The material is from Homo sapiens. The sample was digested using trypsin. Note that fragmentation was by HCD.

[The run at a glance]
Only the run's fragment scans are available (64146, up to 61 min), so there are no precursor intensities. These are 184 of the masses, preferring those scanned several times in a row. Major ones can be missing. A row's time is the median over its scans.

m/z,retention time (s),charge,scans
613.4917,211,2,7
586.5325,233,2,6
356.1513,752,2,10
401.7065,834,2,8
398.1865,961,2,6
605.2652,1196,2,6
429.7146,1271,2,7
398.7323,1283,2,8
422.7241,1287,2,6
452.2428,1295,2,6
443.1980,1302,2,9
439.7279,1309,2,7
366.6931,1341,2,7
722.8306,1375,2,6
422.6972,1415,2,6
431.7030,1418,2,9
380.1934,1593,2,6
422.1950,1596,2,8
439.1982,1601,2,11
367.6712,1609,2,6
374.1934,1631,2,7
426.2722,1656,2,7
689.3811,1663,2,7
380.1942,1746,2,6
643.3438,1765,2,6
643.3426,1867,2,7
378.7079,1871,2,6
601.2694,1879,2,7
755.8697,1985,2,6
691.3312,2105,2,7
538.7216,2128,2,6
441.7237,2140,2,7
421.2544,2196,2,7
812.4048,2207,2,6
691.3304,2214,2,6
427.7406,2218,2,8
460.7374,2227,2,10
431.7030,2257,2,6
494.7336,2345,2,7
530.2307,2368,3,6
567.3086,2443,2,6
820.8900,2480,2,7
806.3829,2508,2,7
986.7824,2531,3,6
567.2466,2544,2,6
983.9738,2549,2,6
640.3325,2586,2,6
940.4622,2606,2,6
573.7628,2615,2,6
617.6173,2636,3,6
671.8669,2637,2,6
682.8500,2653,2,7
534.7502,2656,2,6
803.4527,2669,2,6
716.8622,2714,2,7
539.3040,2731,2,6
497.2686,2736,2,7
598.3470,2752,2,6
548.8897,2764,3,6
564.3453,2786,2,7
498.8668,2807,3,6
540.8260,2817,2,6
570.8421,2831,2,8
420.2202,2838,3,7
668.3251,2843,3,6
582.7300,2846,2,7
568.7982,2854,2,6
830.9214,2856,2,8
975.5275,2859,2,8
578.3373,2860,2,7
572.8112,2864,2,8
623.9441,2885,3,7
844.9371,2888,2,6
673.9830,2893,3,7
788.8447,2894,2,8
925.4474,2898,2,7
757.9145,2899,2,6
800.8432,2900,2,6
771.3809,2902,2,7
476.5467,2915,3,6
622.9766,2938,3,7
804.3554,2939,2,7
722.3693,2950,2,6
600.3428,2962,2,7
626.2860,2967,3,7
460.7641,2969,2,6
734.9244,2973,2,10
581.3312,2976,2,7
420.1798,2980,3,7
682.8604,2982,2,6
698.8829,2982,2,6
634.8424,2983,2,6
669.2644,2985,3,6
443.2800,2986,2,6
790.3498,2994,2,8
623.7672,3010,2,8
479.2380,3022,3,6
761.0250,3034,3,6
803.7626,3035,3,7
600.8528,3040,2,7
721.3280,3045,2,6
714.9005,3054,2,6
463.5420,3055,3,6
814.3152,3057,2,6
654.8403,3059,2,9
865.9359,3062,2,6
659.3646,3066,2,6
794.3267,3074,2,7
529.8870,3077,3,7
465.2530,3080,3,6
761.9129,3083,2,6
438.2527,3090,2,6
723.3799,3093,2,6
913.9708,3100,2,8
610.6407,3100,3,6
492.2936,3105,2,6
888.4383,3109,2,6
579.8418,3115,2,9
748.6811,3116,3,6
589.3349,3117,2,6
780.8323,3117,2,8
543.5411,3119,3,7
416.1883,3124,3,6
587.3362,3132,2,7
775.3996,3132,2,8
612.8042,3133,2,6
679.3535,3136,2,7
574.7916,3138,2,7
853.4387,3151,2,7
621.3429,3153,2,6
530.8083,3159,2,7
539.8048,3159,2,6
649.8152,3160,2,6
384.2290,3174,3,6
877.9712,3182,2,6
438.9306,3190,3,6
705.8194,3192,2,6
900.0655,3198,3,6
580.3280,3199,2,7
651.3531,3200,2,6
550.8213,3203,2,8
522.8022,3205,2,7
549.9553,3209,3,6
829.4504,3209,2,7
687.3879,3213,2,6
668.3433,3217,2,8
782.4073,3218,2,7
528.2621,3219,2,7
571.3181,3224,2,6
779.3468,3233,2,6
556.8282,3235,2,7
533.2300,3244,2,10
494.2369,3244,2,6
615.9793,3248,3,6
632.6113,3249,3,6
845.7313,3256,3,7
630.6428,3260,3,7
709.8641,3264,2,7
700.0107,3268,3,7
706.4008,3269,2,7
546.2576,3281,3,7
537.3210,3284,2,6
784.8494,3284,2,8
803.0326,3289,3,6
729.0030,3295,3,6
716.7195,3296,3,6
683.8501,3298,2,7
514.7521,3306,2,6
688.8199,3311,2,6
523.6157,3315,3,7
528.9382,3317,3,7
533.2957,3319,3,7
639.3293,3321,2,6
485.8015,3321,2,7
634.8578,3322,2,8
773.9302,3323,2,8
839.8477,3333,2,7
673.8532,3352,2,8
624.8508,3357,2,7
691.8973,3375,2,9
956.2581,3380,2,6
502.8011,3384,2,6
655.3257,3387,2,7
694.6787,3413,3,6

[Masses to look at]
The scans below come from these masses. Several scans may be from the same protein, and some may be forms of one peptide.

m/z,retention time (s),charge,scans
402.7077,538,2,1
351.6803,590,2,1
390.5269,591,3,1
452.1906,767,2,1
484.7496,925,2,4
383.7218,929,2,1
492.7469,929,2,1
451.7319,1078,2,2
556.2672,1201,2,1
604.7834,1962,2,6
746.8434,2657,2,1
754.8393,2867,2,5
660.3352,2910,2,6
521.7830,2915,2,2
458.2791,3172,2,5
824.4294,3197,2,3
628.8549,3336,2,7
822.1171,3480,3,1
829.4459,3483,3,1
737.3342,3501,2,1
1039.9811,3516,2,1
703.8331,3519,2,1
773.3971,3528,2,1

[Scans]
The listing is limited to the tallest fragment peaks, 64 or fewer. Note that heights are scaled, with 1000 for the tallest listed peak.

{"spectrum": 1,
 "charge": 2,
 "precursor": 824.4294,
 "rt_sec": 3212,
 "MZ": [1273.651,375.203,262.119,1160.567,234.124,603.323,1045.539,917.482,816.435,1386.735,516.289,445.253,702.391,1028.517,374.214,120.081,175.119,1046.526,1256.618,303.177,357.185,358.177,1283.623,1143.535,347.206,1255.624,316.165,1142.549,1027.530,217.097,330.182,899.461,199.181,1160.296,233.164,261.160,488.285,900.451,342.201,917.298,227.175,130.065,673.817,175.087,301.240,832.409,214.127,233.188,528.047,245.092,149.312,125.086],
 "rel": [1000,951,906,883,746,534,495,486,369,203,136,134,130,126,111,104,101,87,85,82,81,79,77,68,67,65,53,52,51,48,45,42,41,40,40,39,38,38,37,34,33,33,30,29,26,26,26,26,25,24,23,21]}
Peptide call: NFILDQTNVSAAAQR [0.99]
Protein: Heterogeneous nuclear ribonucleoprotein U (HNRNPU, Q00839)
Annotation:
imm. F 120.081
y1 175.119
internal-IL-CO 199.181
internal-IL 227.175
internal-FI-CO 233.164
a2 234.124
b2-NH3 245.092
internal-FI 261.160
b2 262.119
y2 303.177
internal-ILD 342.201
a3 347.206
b3-NH3 358.177
y3 374.214
b3 375.203
y4 445.253
b4 488.285
y5 516.289
y7 702.391
y8 816.435
y9-NH3 900.451
y9 917.482
b9-H2O 1027.530
b9 1045.539
y11-H2O 1142.549
y11-NH3 1143.535
y11 1160.567
b12-H2O 1256.618
y12 1273.651
y13 1386.735

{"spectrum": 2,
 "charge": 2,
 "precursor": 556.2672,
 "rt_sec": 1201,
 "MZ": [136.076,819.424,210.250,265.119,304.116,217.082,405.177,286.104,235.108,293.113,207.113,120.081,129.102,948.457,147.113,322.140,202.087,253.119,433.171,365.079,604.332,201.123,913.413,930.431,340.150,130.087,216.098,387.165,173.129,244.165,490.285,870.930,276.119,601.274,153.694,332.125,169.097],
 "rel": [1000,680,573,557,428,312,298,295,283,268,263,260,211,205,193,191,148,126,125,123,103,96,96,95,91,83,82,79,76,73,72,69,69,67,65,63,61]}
Peptide call: YESQNTELK [0.90]
Protein: Zinc finger protein 768 (ZNF768, Q9H5H4)
Annotation:
y1-H2O 129.102
y1-NH3 130.087
imm. Y 136.076
y1 147.113
internal-SQ 216.098
internal-ES 217.082
a2 265.119
b2 293.113
y4 490.285
y5 604.332
y7 819.424
y8 948.457

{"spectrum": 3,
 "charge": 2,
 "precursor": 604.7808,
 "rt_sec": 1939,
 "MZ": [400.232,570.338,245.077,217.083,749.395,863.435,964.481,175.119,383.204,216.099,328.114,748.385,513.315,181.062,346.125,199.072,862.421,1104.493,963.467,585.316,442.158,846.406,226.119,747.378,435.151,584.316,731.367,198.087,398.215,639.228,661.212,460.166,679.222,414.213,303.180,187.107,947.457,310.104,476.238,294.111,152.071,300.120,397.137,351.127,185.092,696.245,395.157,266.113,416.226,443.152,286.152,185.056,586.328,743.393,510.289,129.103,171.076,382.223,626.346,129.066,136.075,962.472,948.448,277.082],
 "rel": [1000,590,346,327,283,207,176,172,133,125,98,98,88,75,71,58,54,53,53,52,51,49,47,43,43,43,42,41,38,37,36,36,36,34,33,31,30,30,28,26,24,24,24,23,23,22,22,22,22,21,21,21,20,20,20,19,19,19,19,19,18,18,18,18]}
Peptide call: unknown

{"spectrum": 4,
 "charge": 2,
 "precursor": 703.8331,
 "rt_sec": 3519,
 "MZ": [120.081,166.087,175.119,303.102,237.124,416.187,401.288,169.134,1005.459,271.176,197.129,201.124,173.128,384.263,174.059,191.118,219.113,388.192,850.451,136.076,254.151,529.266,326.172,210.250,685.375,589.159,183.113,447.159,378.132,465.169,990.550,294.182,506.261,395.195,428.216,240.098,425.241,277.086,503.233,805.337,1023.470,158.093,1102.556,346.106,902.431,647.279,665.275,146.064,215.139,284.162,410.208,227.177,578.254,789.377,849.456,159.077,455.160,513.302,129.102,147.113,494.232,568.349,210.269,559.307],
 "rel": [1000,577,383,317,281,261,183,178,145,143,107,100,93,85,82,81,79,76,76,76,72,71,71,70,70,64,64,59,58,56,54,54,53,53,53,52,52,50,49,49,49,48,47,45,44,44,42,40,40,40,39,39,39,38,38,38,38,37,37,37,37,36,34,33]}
Peptide call: LSASSLTM[Oxidation]ESFAF [0.85]
Protein: Heterogeneous nuclear ribonucleoprotein U (HNRNPU, Q00839)
Annotation:
imm. F 120.081
y1 166.087
a2 173.128
b2-H2O 183.113
b2 201.124
y2-H2O 219.113
y2 237.124
b3-H2O 254.151
internal-TM[Oxidation]E 378.132
b5-H2O 428.216
internal-TM[Oxidation]ES 465.169
b6 559.307
b8-H2O 789.377
b10-H2O 1005.459
b10 1023.470

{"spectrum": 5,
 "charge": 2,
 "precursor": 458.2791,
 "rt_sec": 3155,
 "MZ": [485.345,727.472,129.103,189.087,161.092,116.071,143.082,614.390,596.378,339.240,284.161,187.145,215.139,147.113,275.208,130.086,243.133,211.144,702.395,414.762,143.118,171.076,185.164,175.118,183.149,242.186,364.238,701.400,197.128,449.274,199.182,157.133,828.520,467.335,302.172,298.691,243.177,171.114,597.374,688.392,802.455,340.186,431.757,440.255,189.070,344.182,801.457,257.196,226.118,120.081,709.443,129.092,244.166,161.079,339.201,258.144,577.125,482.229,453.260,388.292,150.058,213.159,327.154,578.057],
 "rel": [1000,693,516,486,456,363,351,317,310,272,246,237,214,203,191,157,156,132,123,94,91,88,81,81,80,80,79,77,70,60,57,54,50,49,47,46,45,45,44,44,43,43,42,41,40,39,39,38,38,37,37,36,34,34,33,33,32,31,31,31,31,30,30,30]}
Peptide call: LTSEKLPK [0.98]
Protein: LRP2-binding protein (LRP2BP, Q9P2M1)
Annotation:
y1-H2O 129.103
y1-NH3 130.086
y1 147.113
a2 187.145
b2-H2O 197.128
b2 215.139
y4^2 243.177
y2 244.166
b3-H2O 284.161
y5-H2O^2 298.691
b3 302.172
y3-H2O 339.240
precursor-H2O^2 449.274
y4-H2O 467.335
y4 485.345
y5-H2O 596.378
y5 614.390

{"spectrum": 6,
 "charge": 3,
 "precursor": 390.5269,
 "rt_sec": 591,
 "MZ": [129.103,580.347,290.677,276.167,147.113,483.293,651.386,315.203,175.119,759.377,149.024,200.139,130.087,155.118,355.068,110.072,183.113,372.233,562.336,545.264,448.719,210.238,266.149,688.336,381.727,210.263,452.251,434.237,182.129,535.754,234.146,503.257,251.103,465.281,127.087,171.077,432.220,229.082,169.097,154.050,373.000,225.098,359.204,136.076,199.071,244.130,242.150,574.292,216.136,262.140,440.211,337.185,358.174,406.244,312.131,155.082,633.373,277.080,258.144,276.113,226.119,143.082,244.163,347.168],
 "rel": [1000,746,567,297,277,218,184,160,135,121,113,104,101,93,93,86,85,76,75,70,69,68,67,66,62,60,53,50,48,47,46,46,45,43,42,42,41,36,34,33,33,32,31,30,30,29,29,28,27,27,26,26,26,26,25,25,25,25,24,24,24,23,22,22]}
Peptide call: VSSHANAAQER [0.90]
Protein: Caveolae-associated protein 3 (CAVIN3, Q969G5)
Annotation:
imm. H 110.072
b2-H2O 169.097
y1 175.119
y3 432.220
y8-NH3^2 440.211
y8^2 448.719
y4 503.257
y10^2 535.754
y5 574.292
y6 688.336
y7 759.377

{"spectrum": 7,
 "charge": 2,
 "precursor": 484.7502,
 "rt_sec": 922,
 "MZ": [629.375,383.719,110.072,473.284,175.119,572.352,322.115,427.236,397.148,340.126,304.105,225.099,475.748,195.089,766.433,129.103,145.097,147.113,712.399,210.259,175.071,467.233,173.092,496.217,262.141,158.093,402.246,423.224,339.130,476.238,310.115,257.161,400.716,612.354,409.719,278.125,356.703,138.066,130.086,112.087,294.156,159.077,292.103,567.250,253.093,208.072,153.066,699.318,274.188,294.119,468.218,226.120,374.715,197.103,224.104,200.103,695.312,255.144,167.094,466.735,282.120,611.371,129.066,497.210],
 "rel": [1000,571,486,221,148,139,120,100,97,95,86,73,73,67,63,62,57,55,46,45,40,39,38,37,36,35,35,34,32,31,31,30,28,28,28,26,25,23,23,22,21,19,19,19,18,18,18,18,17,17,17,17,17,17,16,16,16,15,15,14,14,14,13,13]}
Peptide call: DSHGVAQVR [0.99]
Protein: Small ribosomal subunit protein uS15 (RPS13, P62277)
Annotation:
imm. H 110.072
imm. R-NH3 112.087
y1-NH3 158.093
internal-HG-CO 167.094
a2 175.071
y1 175.119
internal-HG 195.089
internal-SH-CO 197.103
internal-AQ 200.103
internal-SH 225.099
y2-NH3 257.161
y2 274.188
internal-SHG 282.120
internal-HGV 294.156
b3-H2O 322.115
b3 340.126
y7^2 383.719
b4 397.148
y3 402.246
y8^2 427.236
a5 468.218
y4 473.284
precursor-H2O^2 475.748
precursor-NH3^2 476.238
b5 496.217
b6 567.250
y5 572.352
y6-NH3 612.354
y6 629.375
b7 695.312
y7 766.433

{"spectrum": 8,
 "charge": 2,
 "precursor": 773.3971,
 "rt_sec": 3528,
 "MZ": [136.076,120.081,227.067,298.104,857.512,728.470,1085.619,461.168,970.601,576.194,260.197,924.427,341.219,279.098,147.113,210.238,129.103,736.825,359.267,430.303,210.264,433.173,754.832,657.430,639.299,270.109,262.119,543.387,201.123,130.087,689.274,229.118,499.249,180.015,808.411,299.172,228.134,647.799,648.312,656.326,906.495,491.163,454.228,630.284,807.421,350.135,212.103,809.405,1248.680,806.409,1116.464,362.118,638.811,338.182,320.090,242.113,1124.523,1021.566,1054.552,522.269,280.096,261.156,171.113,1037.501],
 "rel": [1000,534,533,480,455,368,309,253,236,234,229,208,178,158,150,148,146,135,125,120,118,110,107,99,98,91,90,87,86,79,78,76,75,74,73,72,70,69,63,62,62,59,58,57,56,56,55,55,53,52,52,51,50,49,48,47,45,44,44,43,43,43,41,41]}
Peptide call: EN[Ammonia-loss]AYDLEANLAVLK [0.75]
Protein: Eukaryotic translation initiation factor 3 subunit K (EIF3K, Q9UBQ5), if the peptide is right
Annotation:
y1-H2O 129.103
y1-NH3 130.087
imm. Y 136.076
y1 147.113
internal-AV 171.113
internal-DL-CO 201.123
b2 227.067
internal-NL 228.134
internal-DL 229.118
y2 260.197
a3 270.109
internal-YD 279.098
b3-H2O 280.096
b3 298.104
internal-ANL 299.172
internal-AYD 350.135
y3 359.267
y4 430.303
a4 433.173
b4 461.168
y5 543.387
b5 576.194
y6 657.430
b6 689.274
y7 728.470
y8 857.512
y9 970.601
y10 1085.619
y11 1248.680

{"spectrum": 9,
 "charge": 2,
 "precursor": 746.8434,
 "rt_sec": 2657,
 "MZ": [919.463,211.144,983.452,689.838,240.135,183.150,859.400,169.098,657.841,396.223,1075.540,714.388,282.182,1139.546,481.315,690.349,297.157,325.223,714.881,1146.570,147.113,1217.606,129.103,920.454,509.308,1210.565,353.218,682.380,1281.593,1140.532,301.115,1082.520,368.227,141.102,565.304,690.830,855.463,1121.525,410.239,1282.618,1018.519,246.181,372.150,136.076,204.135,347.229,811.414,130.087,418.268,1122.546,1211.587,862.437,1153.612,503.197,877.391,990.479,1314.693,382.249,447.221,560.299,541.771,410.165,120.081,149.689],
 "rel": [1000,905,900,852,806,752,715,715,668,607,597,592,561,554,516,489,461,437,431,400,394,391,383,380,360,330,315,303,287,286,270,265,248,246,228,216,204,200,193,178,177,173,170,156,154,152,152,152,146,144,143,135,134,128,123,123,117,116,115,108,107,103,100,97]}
Peptide call: DGQAMLW[Oxidation]DLNEGK [0.40]
Protein: Small ribosomal subunit protein RACK1 (RACK1, P63244), if the peptide is right
Annotation:
y1-H2O 129.103
y1-NH3 130.087
y1 147.113
y2 204.135
b3 301.115
b4 372.150
y4 447.221
b5 503.197
y5 560.299
y7-H2O 859.400
y7 877.391
y8 990.479
y9 1121.525

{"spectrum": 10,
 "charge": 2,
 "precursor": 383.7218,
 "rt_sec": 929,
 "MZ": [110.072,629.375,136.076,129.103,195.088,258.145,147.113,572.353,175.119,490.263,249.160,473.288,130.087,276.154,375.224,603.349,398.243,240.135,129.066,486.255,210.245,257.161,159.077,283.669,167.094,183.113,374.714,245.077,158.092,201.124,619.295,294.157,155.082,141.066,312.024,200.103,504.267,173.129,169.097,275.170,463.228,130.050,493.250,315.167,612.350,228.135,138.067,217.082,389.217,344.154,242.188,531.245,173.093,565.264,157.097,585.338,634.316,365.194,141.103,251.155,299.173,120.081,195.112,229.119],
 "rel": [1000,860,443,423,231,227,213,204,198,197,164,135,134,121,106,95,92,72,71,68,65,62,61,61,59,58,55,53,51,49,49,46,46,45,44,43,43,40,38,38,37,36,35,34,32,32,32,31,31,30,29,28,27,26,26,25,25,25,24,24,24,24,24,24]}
Relative to scan 7, the neutral mass is about 202.06 Da lighter. Shared peaks include scan 7's y1, y4, y5 and y6. Shifted by that mass: scan 7's b4 to 195.088 (b2 here), b5 to 294.157 (b3 here), b6 to 365.194 (b4 here), b7 to 493.250 (b5 here).
Peptide call: HGVAQVR [0.99]
Protein: Small ribosomal subunit protein uS15 (RPS13, P62277)
Annotation:
imm. H 110.072
internal-GV-CO 129.103
internal-GV 157.097
y1-NH3 158.092
a2 167.094
y1 175.119
b2 195.088
internal-AQ 200.103
internal-QV 228.135
y2-NH3 257.161
b3 294.157
internal-VAQ 299.173
b4 365.194
precursor-H2O^2 374.714
internal-VAQV 398.243
y4 473.288
b5 493.250
y5 572.353
y6-NH3 612.350
y6 629.375

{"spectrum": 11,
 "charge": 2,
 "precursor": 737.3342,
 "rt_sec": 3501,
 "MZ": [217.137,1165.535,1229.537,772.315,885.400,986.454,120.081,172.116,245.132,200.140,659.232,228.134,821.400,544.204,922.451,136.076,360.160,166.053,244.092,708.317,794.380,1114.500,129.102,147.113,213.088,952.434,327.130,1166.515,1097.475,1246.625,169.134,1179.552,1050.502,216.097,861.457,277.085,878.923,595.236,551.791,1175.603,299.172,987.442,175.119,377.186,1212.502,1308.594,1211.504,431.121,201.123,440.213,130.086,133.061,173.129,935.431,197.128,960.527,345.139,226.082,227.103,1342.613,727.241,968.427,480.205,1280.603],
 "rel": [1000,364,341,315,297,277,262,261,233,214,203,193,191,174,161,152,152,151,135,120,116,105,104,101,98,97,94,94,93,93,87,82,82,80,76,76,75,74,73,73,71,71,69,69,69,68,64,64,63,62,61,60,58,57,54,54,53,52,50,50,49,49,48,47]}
Peptide call: MLDQTLLDLNEM[Oxidation] with a sodium ion in place of a proton (+21.982 Da) (unlocalised) [0.90]
Protein: Isoform 2 of Tropomyosin alpha-3 chain (TPM3, P06753-2)
Annotation:
y1 166.053
internal-LN-CO 200.140
internal-DQ-CO 216.097
a2 217.137
internal-LN 228.134
internal-DQ 244.092
b2 245.132
y2-H2O 277.085
y3-CH4SO 345.139
b3 360.160
y5-CH4SO 595.236
y5 659.232
y6-CH4SO 708.317
y6 772.315
y7-CH4SO 821.400
y7 885.400
y8-CH4SO 922.451
b8-NH3 935.431
b8 952.434
y8-H2O 968.427
y8 986.454
y9-CH4SO 1050.502
y9-NH3 1097.475
y9 1114.500
y10-CH4SO 1165.535
b10 1179.552
y10-H2O 1211.504
y10-NH3 1212.502
y10 1229.537
b11 1308.594
y11 1342.613

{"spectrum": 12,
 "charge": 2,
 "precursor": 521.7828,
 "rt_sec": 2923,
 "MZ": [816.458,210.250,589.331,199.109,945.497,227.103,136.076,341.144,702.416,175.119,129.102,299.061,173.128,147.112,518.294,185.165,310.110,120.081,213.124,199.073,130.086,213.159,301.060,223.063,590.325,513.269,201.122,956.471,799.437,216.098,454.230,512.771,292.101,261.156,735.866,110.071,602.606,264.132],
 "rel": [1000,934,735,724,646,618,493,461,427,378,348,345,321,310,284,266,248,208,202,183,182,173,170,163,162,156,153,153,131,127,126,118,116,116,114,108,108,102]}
Peptide call: PENLATLER [0.99]
Protein: Eukaryotic translation initiation factor 3 subunit K (EIF3K, Q9UBQ5)
Annotation:
y1 175.119
a2 199.109
b2 227.103
b3 341.144
b4 454.230
precursor-H2O^2 512.771
precursor-NH3^2 513.269
y4 518.294
y5 589.331
y6 702.416
y7-NH3 799.437
y7 816.458
y8 945.497

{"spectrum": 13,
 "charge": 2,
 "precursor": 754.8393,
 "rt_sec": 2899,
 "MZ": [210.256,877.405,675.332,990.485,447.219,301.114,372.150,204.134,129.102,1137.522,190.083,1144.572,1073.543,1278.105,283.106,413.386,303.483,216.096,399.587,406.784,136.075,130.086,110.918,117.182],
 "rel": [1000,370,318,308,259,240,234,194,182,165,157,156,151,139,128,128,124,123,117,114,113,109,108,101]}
Peptide call: DGQAM[Oxidation]LW[Oxidation]DLNEGK [0.90]
Protein: Small ribosomal subunit protein RACK1 (RACK1, P63244)
Annotation:
y1-H2O 129.102
y1-NH3 130.086
y2 204.134
b3-H2O 283.106
b3 301.114
b4 372.150
y4 447.219
y6 675.332
y7 877.405
y8 990.485
y9 1137.522

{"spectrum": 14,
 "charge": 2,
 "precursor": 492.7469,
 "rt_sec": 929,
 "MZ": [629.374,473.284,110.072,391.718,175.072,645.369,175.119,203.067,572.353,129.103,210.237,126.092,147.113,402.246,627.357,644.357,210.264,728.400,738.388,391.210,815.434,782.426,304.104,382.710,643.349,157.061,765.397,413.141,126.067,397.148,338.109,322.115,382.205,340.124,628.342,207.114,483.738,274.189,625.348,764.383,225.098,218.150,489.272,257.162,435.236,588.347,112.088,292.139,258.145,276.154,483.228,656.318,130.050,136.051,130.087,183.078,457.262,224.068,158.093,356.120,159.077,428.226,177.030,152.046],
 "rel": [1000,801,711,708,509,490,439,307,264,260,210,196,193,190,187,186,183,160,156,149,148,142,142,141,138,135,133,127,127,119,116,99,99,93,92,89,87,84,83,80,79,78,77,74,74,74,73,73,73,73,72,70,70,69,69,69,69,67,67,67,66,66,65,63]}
Relative to scan 7, this peptide measures about 15.99 Da heavier. Shared peaks include scan 7's y1, y2, y3, y4, y5 and y6. Shifted by that mass, divided by the ion's charge: that scan's b3 to 356.120, b4 to 413.141, y7 to 782.426, y7^2 to 391.718, y8^2 to 435.236.
Peptide call: DSH[Oxidation]GVAQVR [0.65]
Protein: Small ribosomal subunit protein uS15 (RPS13, P62277), if the peptide is right
Annotation:
imm. H 110.072
imm. R-NH3 112.088
y1-NH3 158.093
a2 175.072
y1 175.119
b2 203.067
y2-NH3 257.162
y2 274.189
b3-H2O 338.109
b3 356.120
y7^2 391.718
y3 402.246
b4 413.141
y8^2 435.236
y4 473.284
precursor-H2O^2 483.738
y5 572.353
y6 629.374
y7-NH3 765.397
y7 782.426

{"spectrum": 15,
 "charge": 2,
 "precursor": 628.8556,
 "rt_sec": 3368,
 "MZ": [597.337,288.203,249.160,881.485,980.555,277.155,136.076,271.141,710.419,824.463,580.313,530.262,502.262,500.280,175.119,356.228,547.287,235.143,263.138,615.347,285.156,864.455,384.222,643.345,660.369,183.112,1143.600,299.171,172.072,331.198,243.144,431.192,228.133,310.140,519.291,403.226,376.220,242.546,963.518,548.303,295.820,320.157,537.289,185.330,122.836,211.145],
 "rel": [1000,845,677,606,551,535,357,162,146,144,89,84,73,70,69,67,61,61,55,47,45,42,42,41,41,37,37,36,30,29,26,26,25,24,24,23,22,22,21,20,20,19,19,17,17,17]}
Peptide call: IYVGNLPPDIR [0.99]
Protein: Serine/arginine-rich splicing factor 1 (SRSF1, Q07955)
Annotation:
imm. Y 136.076
internal-GN 172.072
y1 175.119
internal-LP 211.145
internal-NL 228.133
internal-YV-CO 235.143
a2 249.160
internal-YV 263.138
internal-VGN 271.141
b2 277.155
internal-GNL 285.156
y2 288.203
y5^2 299.171
internal-PPD 310.140
internal-YVG 320.157
b3 376.220
internal-VGNL 384.222
y3 403.226
y4 500.280
a5 519.291
b5-NH3 530.262
b5 547.287
y5-NH3 580.313
y5 597.337
b6-NH3 643.345
b6 660.369
y6 710.419
y7 824.463
y8-NH3 864.455
y8 881.485
y9-NH3 963.518
y9 980.555
y10 1143.600

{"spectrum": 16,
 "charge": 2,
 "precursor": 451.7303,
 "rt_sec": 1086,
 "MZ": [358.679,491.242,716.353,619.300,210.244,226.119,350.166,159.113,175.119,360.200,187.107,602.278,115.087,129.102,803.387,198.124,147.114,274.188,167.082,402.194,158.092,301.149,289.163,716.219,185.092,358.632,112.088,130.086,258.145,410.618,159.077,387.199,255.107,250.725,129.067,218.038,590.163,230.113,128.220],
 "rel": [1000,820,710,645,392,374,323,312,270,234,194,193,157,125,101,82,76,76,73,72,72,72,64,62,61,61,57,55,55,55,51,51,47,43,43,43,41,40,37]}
Peptide call: VSPQMANR [0.99]
Protein: RNA 3'-terminal phosphate cyclase-like protein (RCL1, Q9Y2P8)
Annotation:
imm. R-NH3 112.088
y1-NH3 158.092
a2 159.113
internal-SP-H2O 167.082
y1 175.119
internal-SP 185.092
b2 187.107
internal-PQ-CO 198.124
internal-PQ 226.119
y2 289.163
y6-NH3^2 350.166
y6^2 358.679
y3 360.200
y7^2 402.194
y4 491.242
y5-NH3 602.278
y5 619.300
y6 716.353
y7 803.387

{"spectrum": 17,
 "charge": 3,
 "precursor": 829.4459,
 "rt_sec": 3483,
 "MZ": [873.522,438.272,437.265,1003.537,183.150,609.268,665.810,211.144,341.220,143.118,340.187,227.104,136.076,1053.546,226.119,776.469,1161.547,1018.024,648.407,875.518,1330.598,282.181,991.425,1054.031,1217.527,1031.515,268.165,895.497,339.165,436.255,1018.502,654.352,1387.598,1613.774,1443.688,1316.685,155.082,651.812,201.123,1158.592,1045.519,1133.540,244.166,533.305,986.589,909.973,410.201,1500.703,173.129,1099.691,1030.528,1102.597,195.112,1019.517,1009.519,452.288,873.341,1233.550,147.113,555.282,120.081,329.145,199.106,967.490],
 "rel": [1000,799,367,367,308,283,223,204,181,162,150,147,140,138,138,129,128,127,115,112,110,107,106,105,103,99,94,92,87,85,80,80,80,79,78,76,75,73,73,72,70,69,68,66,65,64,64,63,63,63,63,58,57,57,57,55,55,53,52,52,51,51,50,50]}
Peptide call: GIPLATGDTSPEPELLPGAPLPPPK with a sodium ion in place of a proton (+21.982 Da) (unlocalised) [0.90]
Protein: Eukaryotic translation initiation factor 3 subunit G (EIF3G, O75821)
Annotation:
a2 143.118
y1 147.113
internal-PG 155.082
internal-IP-CO 183.150
internal-PP 195.112
internal-PE-CO 199.106
internal-IP 211.144
internal-PGA 226.119
internal-PE 227.104
y2 244.166
b3 268.165
internal-PLA 282.181
internal-PEL 340.187
y3 341.220
internal-PGAPL 436.255
y9^2 437.265
y4 438.272
b5 452.288
internal-PLATGD 555.282
y6 648.407
y8 776.469
y9 873.522
y19^2 967.490
y10 986.589
y20-NH3^2 1009.519
y20^2 1018.024
y21^2 1053.546
y11 1099.691
a12 1133.540
y23^2 1158.592
b12 1161.547
b15 1500.703
b16 1613.774

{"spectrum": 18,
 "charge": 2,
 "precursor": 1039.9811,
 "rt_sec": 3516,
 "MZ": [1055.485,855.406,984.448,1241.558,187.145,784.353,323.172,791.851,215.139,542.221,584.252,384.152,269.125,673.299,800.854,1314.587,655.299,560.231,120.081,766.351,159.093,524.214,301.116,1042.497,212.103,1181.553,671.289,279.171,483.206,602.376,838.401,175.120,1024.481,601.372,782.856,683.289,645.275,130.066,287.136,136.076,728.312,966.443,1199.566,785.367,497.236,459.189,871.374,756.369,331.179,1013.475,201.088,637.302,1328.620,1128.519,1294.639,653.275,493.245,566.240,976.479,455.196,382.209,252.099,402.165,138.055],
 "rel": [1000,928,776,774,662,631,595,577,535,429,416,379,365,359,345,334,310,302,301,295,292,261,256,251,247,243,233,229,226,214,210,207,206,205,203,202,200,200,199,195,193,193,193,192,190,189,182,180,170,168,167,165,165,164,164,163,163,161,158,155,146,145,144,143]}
Peptide call: AEPPQC[Carbamidomethyl]TSLAWSADGQTLF [0.90]
Protein: Small ribosomal subunit protein RACK1 (RACK1, P63244)
Annotation:
imm. F 120.081
imm. W 159.093
b2 201.088
internal-GQT-H2O 269.125
y2 279.171
internal-GQT 287.136
internal-DGQ 301.116
internal-PPQ 323.172
internal-DGQT 402.165
internal-PPQC[Carbamidomethyl] 483.206
internal-PPQC[Carbamidomethyl]T 584.252
internal-PPQC[Carbamidomethyl]TS 671.289
b6 683.289
y8 838.401
b8 871.374
b9-H2O 966.443
b9 984.448
y9 1024.481
b10 1055.485
b11 1241.558
b12 1328.620

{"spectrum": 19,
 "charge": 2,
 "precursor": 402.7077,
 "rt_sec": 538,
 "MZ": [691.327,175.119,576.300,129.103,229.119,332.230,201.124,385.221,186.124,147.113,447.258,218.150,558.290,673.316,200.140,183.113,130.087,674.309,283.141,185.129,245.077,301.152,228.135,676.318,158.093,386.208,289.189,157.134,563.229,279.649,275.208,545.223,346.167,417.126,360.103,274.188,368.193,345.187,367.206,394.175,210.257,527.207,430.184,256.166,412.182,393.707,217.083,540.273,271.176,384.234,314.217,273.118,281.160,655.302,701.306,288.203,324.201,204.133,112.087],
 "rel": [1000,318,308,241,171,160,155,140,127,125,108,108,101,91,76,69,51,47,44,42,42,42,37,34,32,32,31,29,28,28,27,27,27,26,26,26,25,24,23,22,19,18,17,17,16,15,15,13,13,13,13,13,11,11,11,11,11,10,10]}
Peptide call: IDEDGKK [0.99]
Protein: Eukaryotic translation initiation factor 3 subunit G (EIF3G, O75821) (or a close relative)
Annotation:
y1-H2O 129.103
y1-NH3 130.087
y1 147.113
internal-GK 186.124
a2 201.124
internal-DE-CO 217.083
b2 229.119
internal-DE 245.077
y2 275.208
y5-H2O^2 279.649
internal-DGK 301.152
y3-H2O 314.217
y3 332.230
y6^2 346.167
internal-DED 360.103
precursor-H2O^2 393.707
internal-DEDG 417.126
y4 447.258
y5-H2O 558.290
y5 576.300
y6-H2O 673.316
y6 691.327

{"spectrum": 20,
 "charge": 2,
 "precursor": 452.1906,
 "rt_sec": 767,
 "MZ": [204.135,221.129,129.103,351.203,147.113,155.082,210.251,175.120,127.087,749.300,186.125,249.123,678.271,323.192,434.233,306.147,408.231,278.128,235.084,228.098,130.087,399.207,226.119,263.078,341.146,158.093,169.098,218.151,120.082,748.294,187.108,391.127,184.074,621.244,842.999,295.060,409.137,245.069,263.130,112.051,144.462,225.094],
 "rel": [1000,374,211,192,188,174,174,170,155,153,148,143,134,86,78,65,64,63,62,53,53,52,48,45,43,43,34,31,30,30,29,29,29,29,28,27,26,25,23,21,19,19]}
Peptide call: GPAGNNDCR [0.99]
Protein: Serine/arginine-rich splicing factor 1 (SRSF1, Q07955)
Annotation:
a2 127.087
b2 155.082
y1-NH3 158.093
y1 175.120
b3 226.119
y2 278.128
y5 621.244
y6 678.271
y7 749.300

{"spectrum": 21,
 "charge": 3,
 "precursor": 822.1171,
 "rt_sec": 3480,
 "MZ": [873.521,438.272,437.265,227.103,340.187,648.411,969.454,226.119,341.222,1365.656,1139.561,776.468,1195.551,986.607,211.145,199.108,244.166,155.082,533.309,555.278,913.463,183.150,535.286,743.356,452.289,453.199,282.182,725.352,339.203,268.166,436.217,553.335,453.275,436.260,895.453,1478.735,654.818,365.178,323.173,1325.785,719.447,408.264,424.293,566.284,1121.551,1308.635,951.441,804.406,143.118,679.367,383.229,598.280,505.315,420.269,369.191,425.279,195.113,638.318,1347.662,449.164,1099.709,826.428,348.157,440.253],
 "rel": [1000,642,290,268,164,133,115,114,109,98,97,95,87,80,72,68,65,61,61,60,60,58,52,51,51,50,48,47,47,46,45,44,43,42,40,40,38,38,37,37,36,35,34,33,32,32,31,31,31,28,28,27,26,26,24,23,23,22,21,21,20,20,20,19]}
Against scan 17, the neutral mass is about 21.99 Da lighter. The peaks in common include that scan's y2, y3, y4, y6, y8, y9, y9^2 and y10. Shifted by that mass: scan 17's b12 to 1139.561, b15 to 1478.735.
Peptide call: GIPLATGDTSPEPELLPGAPLPPPK [0.98]
Protein: Eukaryotic translation initiation factor 3 subunit G (EIF3G, O75821)
Annotation:
a2 143.118
internal-PG 155.082
internal-IP-CO 183.150
internal-PP 195.113
internal-PE-CO 199.108
internal-IP 211.145
internal-PGA 226.119
internal-PE 227.103
y2 244.166
b3 268.166
internal-PLA 282.182
internal-PGAP 323.173
internal-LPGA 339.203
internal-PEL 340.187
y3 341.222
internal-PLAT 383.229
a5 424.293
y9^2 437.265
y4 438.272
internal-PLATG 440.253
b5 452.289
internal-PEPE 453.199
internal-PELL 453.275
internal-PGAPLP 533.309
b6 553.335
internal-PLATGD 555.278
internal-PEPEL 566.284
y6 648.411
internal-PEPELL 679.367
y7 719.447
y8 776.468
b9 826.428
y9 873.521
b10-H2O 895.453
b10 913.463
y10 986.607
b12-H2O 1121.551
b12 1139.561
y13 1325.785
b14 1365.656
b15 1478.735

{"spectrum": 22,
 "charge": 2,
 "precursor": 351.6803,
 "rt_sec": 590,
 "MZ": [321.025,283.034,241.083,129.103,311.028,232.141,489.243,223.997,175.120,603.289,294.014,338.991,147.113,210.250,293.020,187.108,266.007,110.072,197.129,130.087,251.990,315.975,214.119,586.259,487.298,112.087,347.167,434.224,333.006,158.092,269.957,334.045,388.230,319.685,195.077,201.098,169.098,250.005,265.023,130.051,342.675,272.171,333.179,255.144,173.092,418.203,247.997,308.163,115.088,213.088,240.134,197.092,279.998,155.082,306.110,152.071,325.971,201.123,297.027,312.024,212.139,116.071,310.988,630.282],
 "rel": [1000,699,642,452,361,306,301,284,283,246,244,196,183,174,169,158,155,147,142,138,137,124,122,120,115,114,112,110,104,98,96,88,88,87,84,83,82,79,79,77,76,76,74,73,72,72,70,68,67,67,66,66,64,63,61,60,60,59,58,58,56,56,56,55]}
Peptide call: VNAADGR [0.99]
Protein: Semaphorin-3C (SEMA3C, Q99985)
Annotation:
imm. R-NH3 112.087
y1-NH3 158.092
y1 175.120
b2-NH3 197.092
b2 214.119
y2 232.141
precursor-H2O^2 342.675
y3 347.167
y4 418.203
y5 489.243
y6-NH3 586.259
y6 603.289

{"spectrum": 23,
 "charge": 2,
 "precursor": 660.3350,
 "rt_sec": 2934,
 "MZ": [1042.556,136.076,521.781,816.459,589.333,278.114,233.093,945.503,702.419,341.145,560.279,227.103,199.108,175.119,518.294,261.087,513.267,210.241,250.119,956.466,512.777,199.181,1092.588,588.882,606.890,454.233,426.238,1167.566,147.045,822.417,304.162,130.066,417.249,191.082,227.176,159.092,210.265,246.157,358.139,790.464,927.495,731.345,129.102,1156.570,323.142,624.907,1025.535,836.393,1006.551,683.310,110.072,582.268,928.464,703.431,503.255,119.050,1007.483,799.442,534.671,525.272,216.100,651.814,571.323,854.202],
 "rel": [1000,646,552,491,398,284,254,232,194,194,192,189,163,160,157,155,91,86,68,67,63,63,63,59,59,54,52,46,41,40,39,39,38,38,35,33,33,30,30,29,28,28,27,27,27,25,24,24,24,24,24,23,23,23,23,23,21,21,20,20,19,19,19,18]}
Compared with scan 12, the neutral mass is about 277.10 Da heavier. Recurring here: scan 12's y1, y4, y5, y6, y7 and y8. Moved by the same mass: that scan's b4 to 731.345 (b6 here).
Peptide call: YNPENLATLER [0.99]
Protein: Eukaryotic translation initiation factor 3 subunit K (EIF3K, Q9UBQ5)
Annotation:
imm. Y 136.076
y1 175.119
internal-PE-CO 199.108
internal-PE 227.103
a2 250.119
b2-NH3 261.087
b2 278.114
y2 304.162
internal-NPE 341.145
b3-NH3 358.139
y3 417.249
internal-PENL 454.233
y9-H2O^2 512.777
y9-NH3^2 513.267
y4 518.294
y9^2 521.781
internal-PENLA 525.272
y5-H2O 571.323
y5 589.333
y6 702.419
b6 731.345
y7 816.459
y8-H2O 927.495
y8 945.503
y9-NH3 1025.535
y9 1042.556

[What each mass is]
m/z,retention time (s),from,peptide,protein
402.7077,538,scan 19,IDEDGKK,EIF3G (or a close relative)
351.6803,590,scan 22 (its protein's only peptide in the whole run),VNAADGR,SEMA3C (rests on one peptide)
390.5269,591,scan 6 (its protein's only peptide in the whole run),VSSHANAAQER,CAVIN3 (rests on one peptide)
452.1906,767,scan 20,GPAGNNDCR,SRSF1
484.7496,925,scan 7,DSHGVAQVR,RPS13
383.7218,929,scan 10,HGVAQVR,RPS13
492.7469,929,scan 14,DSH[Oxidation]GVAQVR (uncertain),"RPS13, if the peptide is right"
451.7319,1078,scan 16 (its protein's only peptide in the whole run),VSPQMANR,RCL1 (rests on one peptide)
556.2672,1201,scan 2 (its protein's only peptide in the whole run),YESQNTELK,ZNF768 (rests on one peptide)
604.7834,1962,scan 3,unknown,-
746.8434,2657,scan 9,DGQAMLW[Oxidation]DLNEGK (only a guess),"RACK1, if the peptide is right"
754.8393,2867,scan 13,DGQAM[Oxidation]LW[Oxidation]DLNEGK,RACK1
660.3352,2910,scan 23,YNPENLATLER,EIF3K
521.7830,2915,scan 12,PENLATLER,EIF3K
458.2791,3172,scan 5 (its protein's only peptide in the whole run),LTSEKLPK,LRP2BP (rests on one peptide)
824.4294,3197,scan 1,NFILDQTNVSAAAQR,HNRNPU
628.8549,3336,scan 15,IYVGNLPPDIR,SRSF1
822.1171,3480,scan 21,GIPLATGDTSPEPELLPGAPLPPPK,EIF3G
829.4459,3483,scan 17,GIPLATGDTSPEPELLPGAPLPPPK with a sodium ion in place of a proton (+21.982 Da) (unlocalised),EIF3G
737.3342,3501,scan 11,MLDQTLLDLNEM[Oxidation] + a sodium ion in place of a proton (+21.982 Da) (site open),TPM3
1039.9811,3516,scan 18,AEPPQC[Carbamidomethyl]TSLAWSADGQTLF,RACK1
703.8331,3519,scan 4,LSASSLTM[Oxidation]ESFAF,HNRNPU
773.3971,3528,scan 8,EN[Ammonia-loss]AYDLEANLAVLK (uncertain),"EIF3K, if the peptide is right"

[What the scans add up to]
- Scans 1 and 4: 2 peptides of Heterogeneous nuclear ribonucleoprotein U (HNRNPU, Q00839). These scans cover residues 306-318 and 576-590 of its 825 residues.
- Scans 7 and 10: 2 peptides of Small ribosomal subunit protein uS15 (RPS13, P62277). These scans cover residues 56-64 of its 151 residues. Scan 14 may belong here too.
- Scans 12 and 23: 2 peptides of Eukaryotic translation initiation factor 3 subunit K (EIF3K, Q9UBQ5). These scans cover residues 21-31 of its 218 residues. Scan 8 may belong here too.
- Scans 13 and 18: 2 peptides of Small ribosomal subunit protein RACK1 (RACK1, P63244). These scans cover residues 213-225 and 281-299 of its 317 residues. Scan 9 may belong here too.
- Scans 15 and 20: 2 peptides of Serine/arginine-rich splicing factor 1 (SRSF1, Q07955). These scans cover residues 9-28 of its 248 residues.
- Scans 17, 19 and 21: 2 peptides of Eukaryotic translation initiation factor 3 subunit G (EIF3G, O75821). These scans cover residues 33-57 and 72-78 of its 320 residues. 1 of the peptides could also come from a close relative.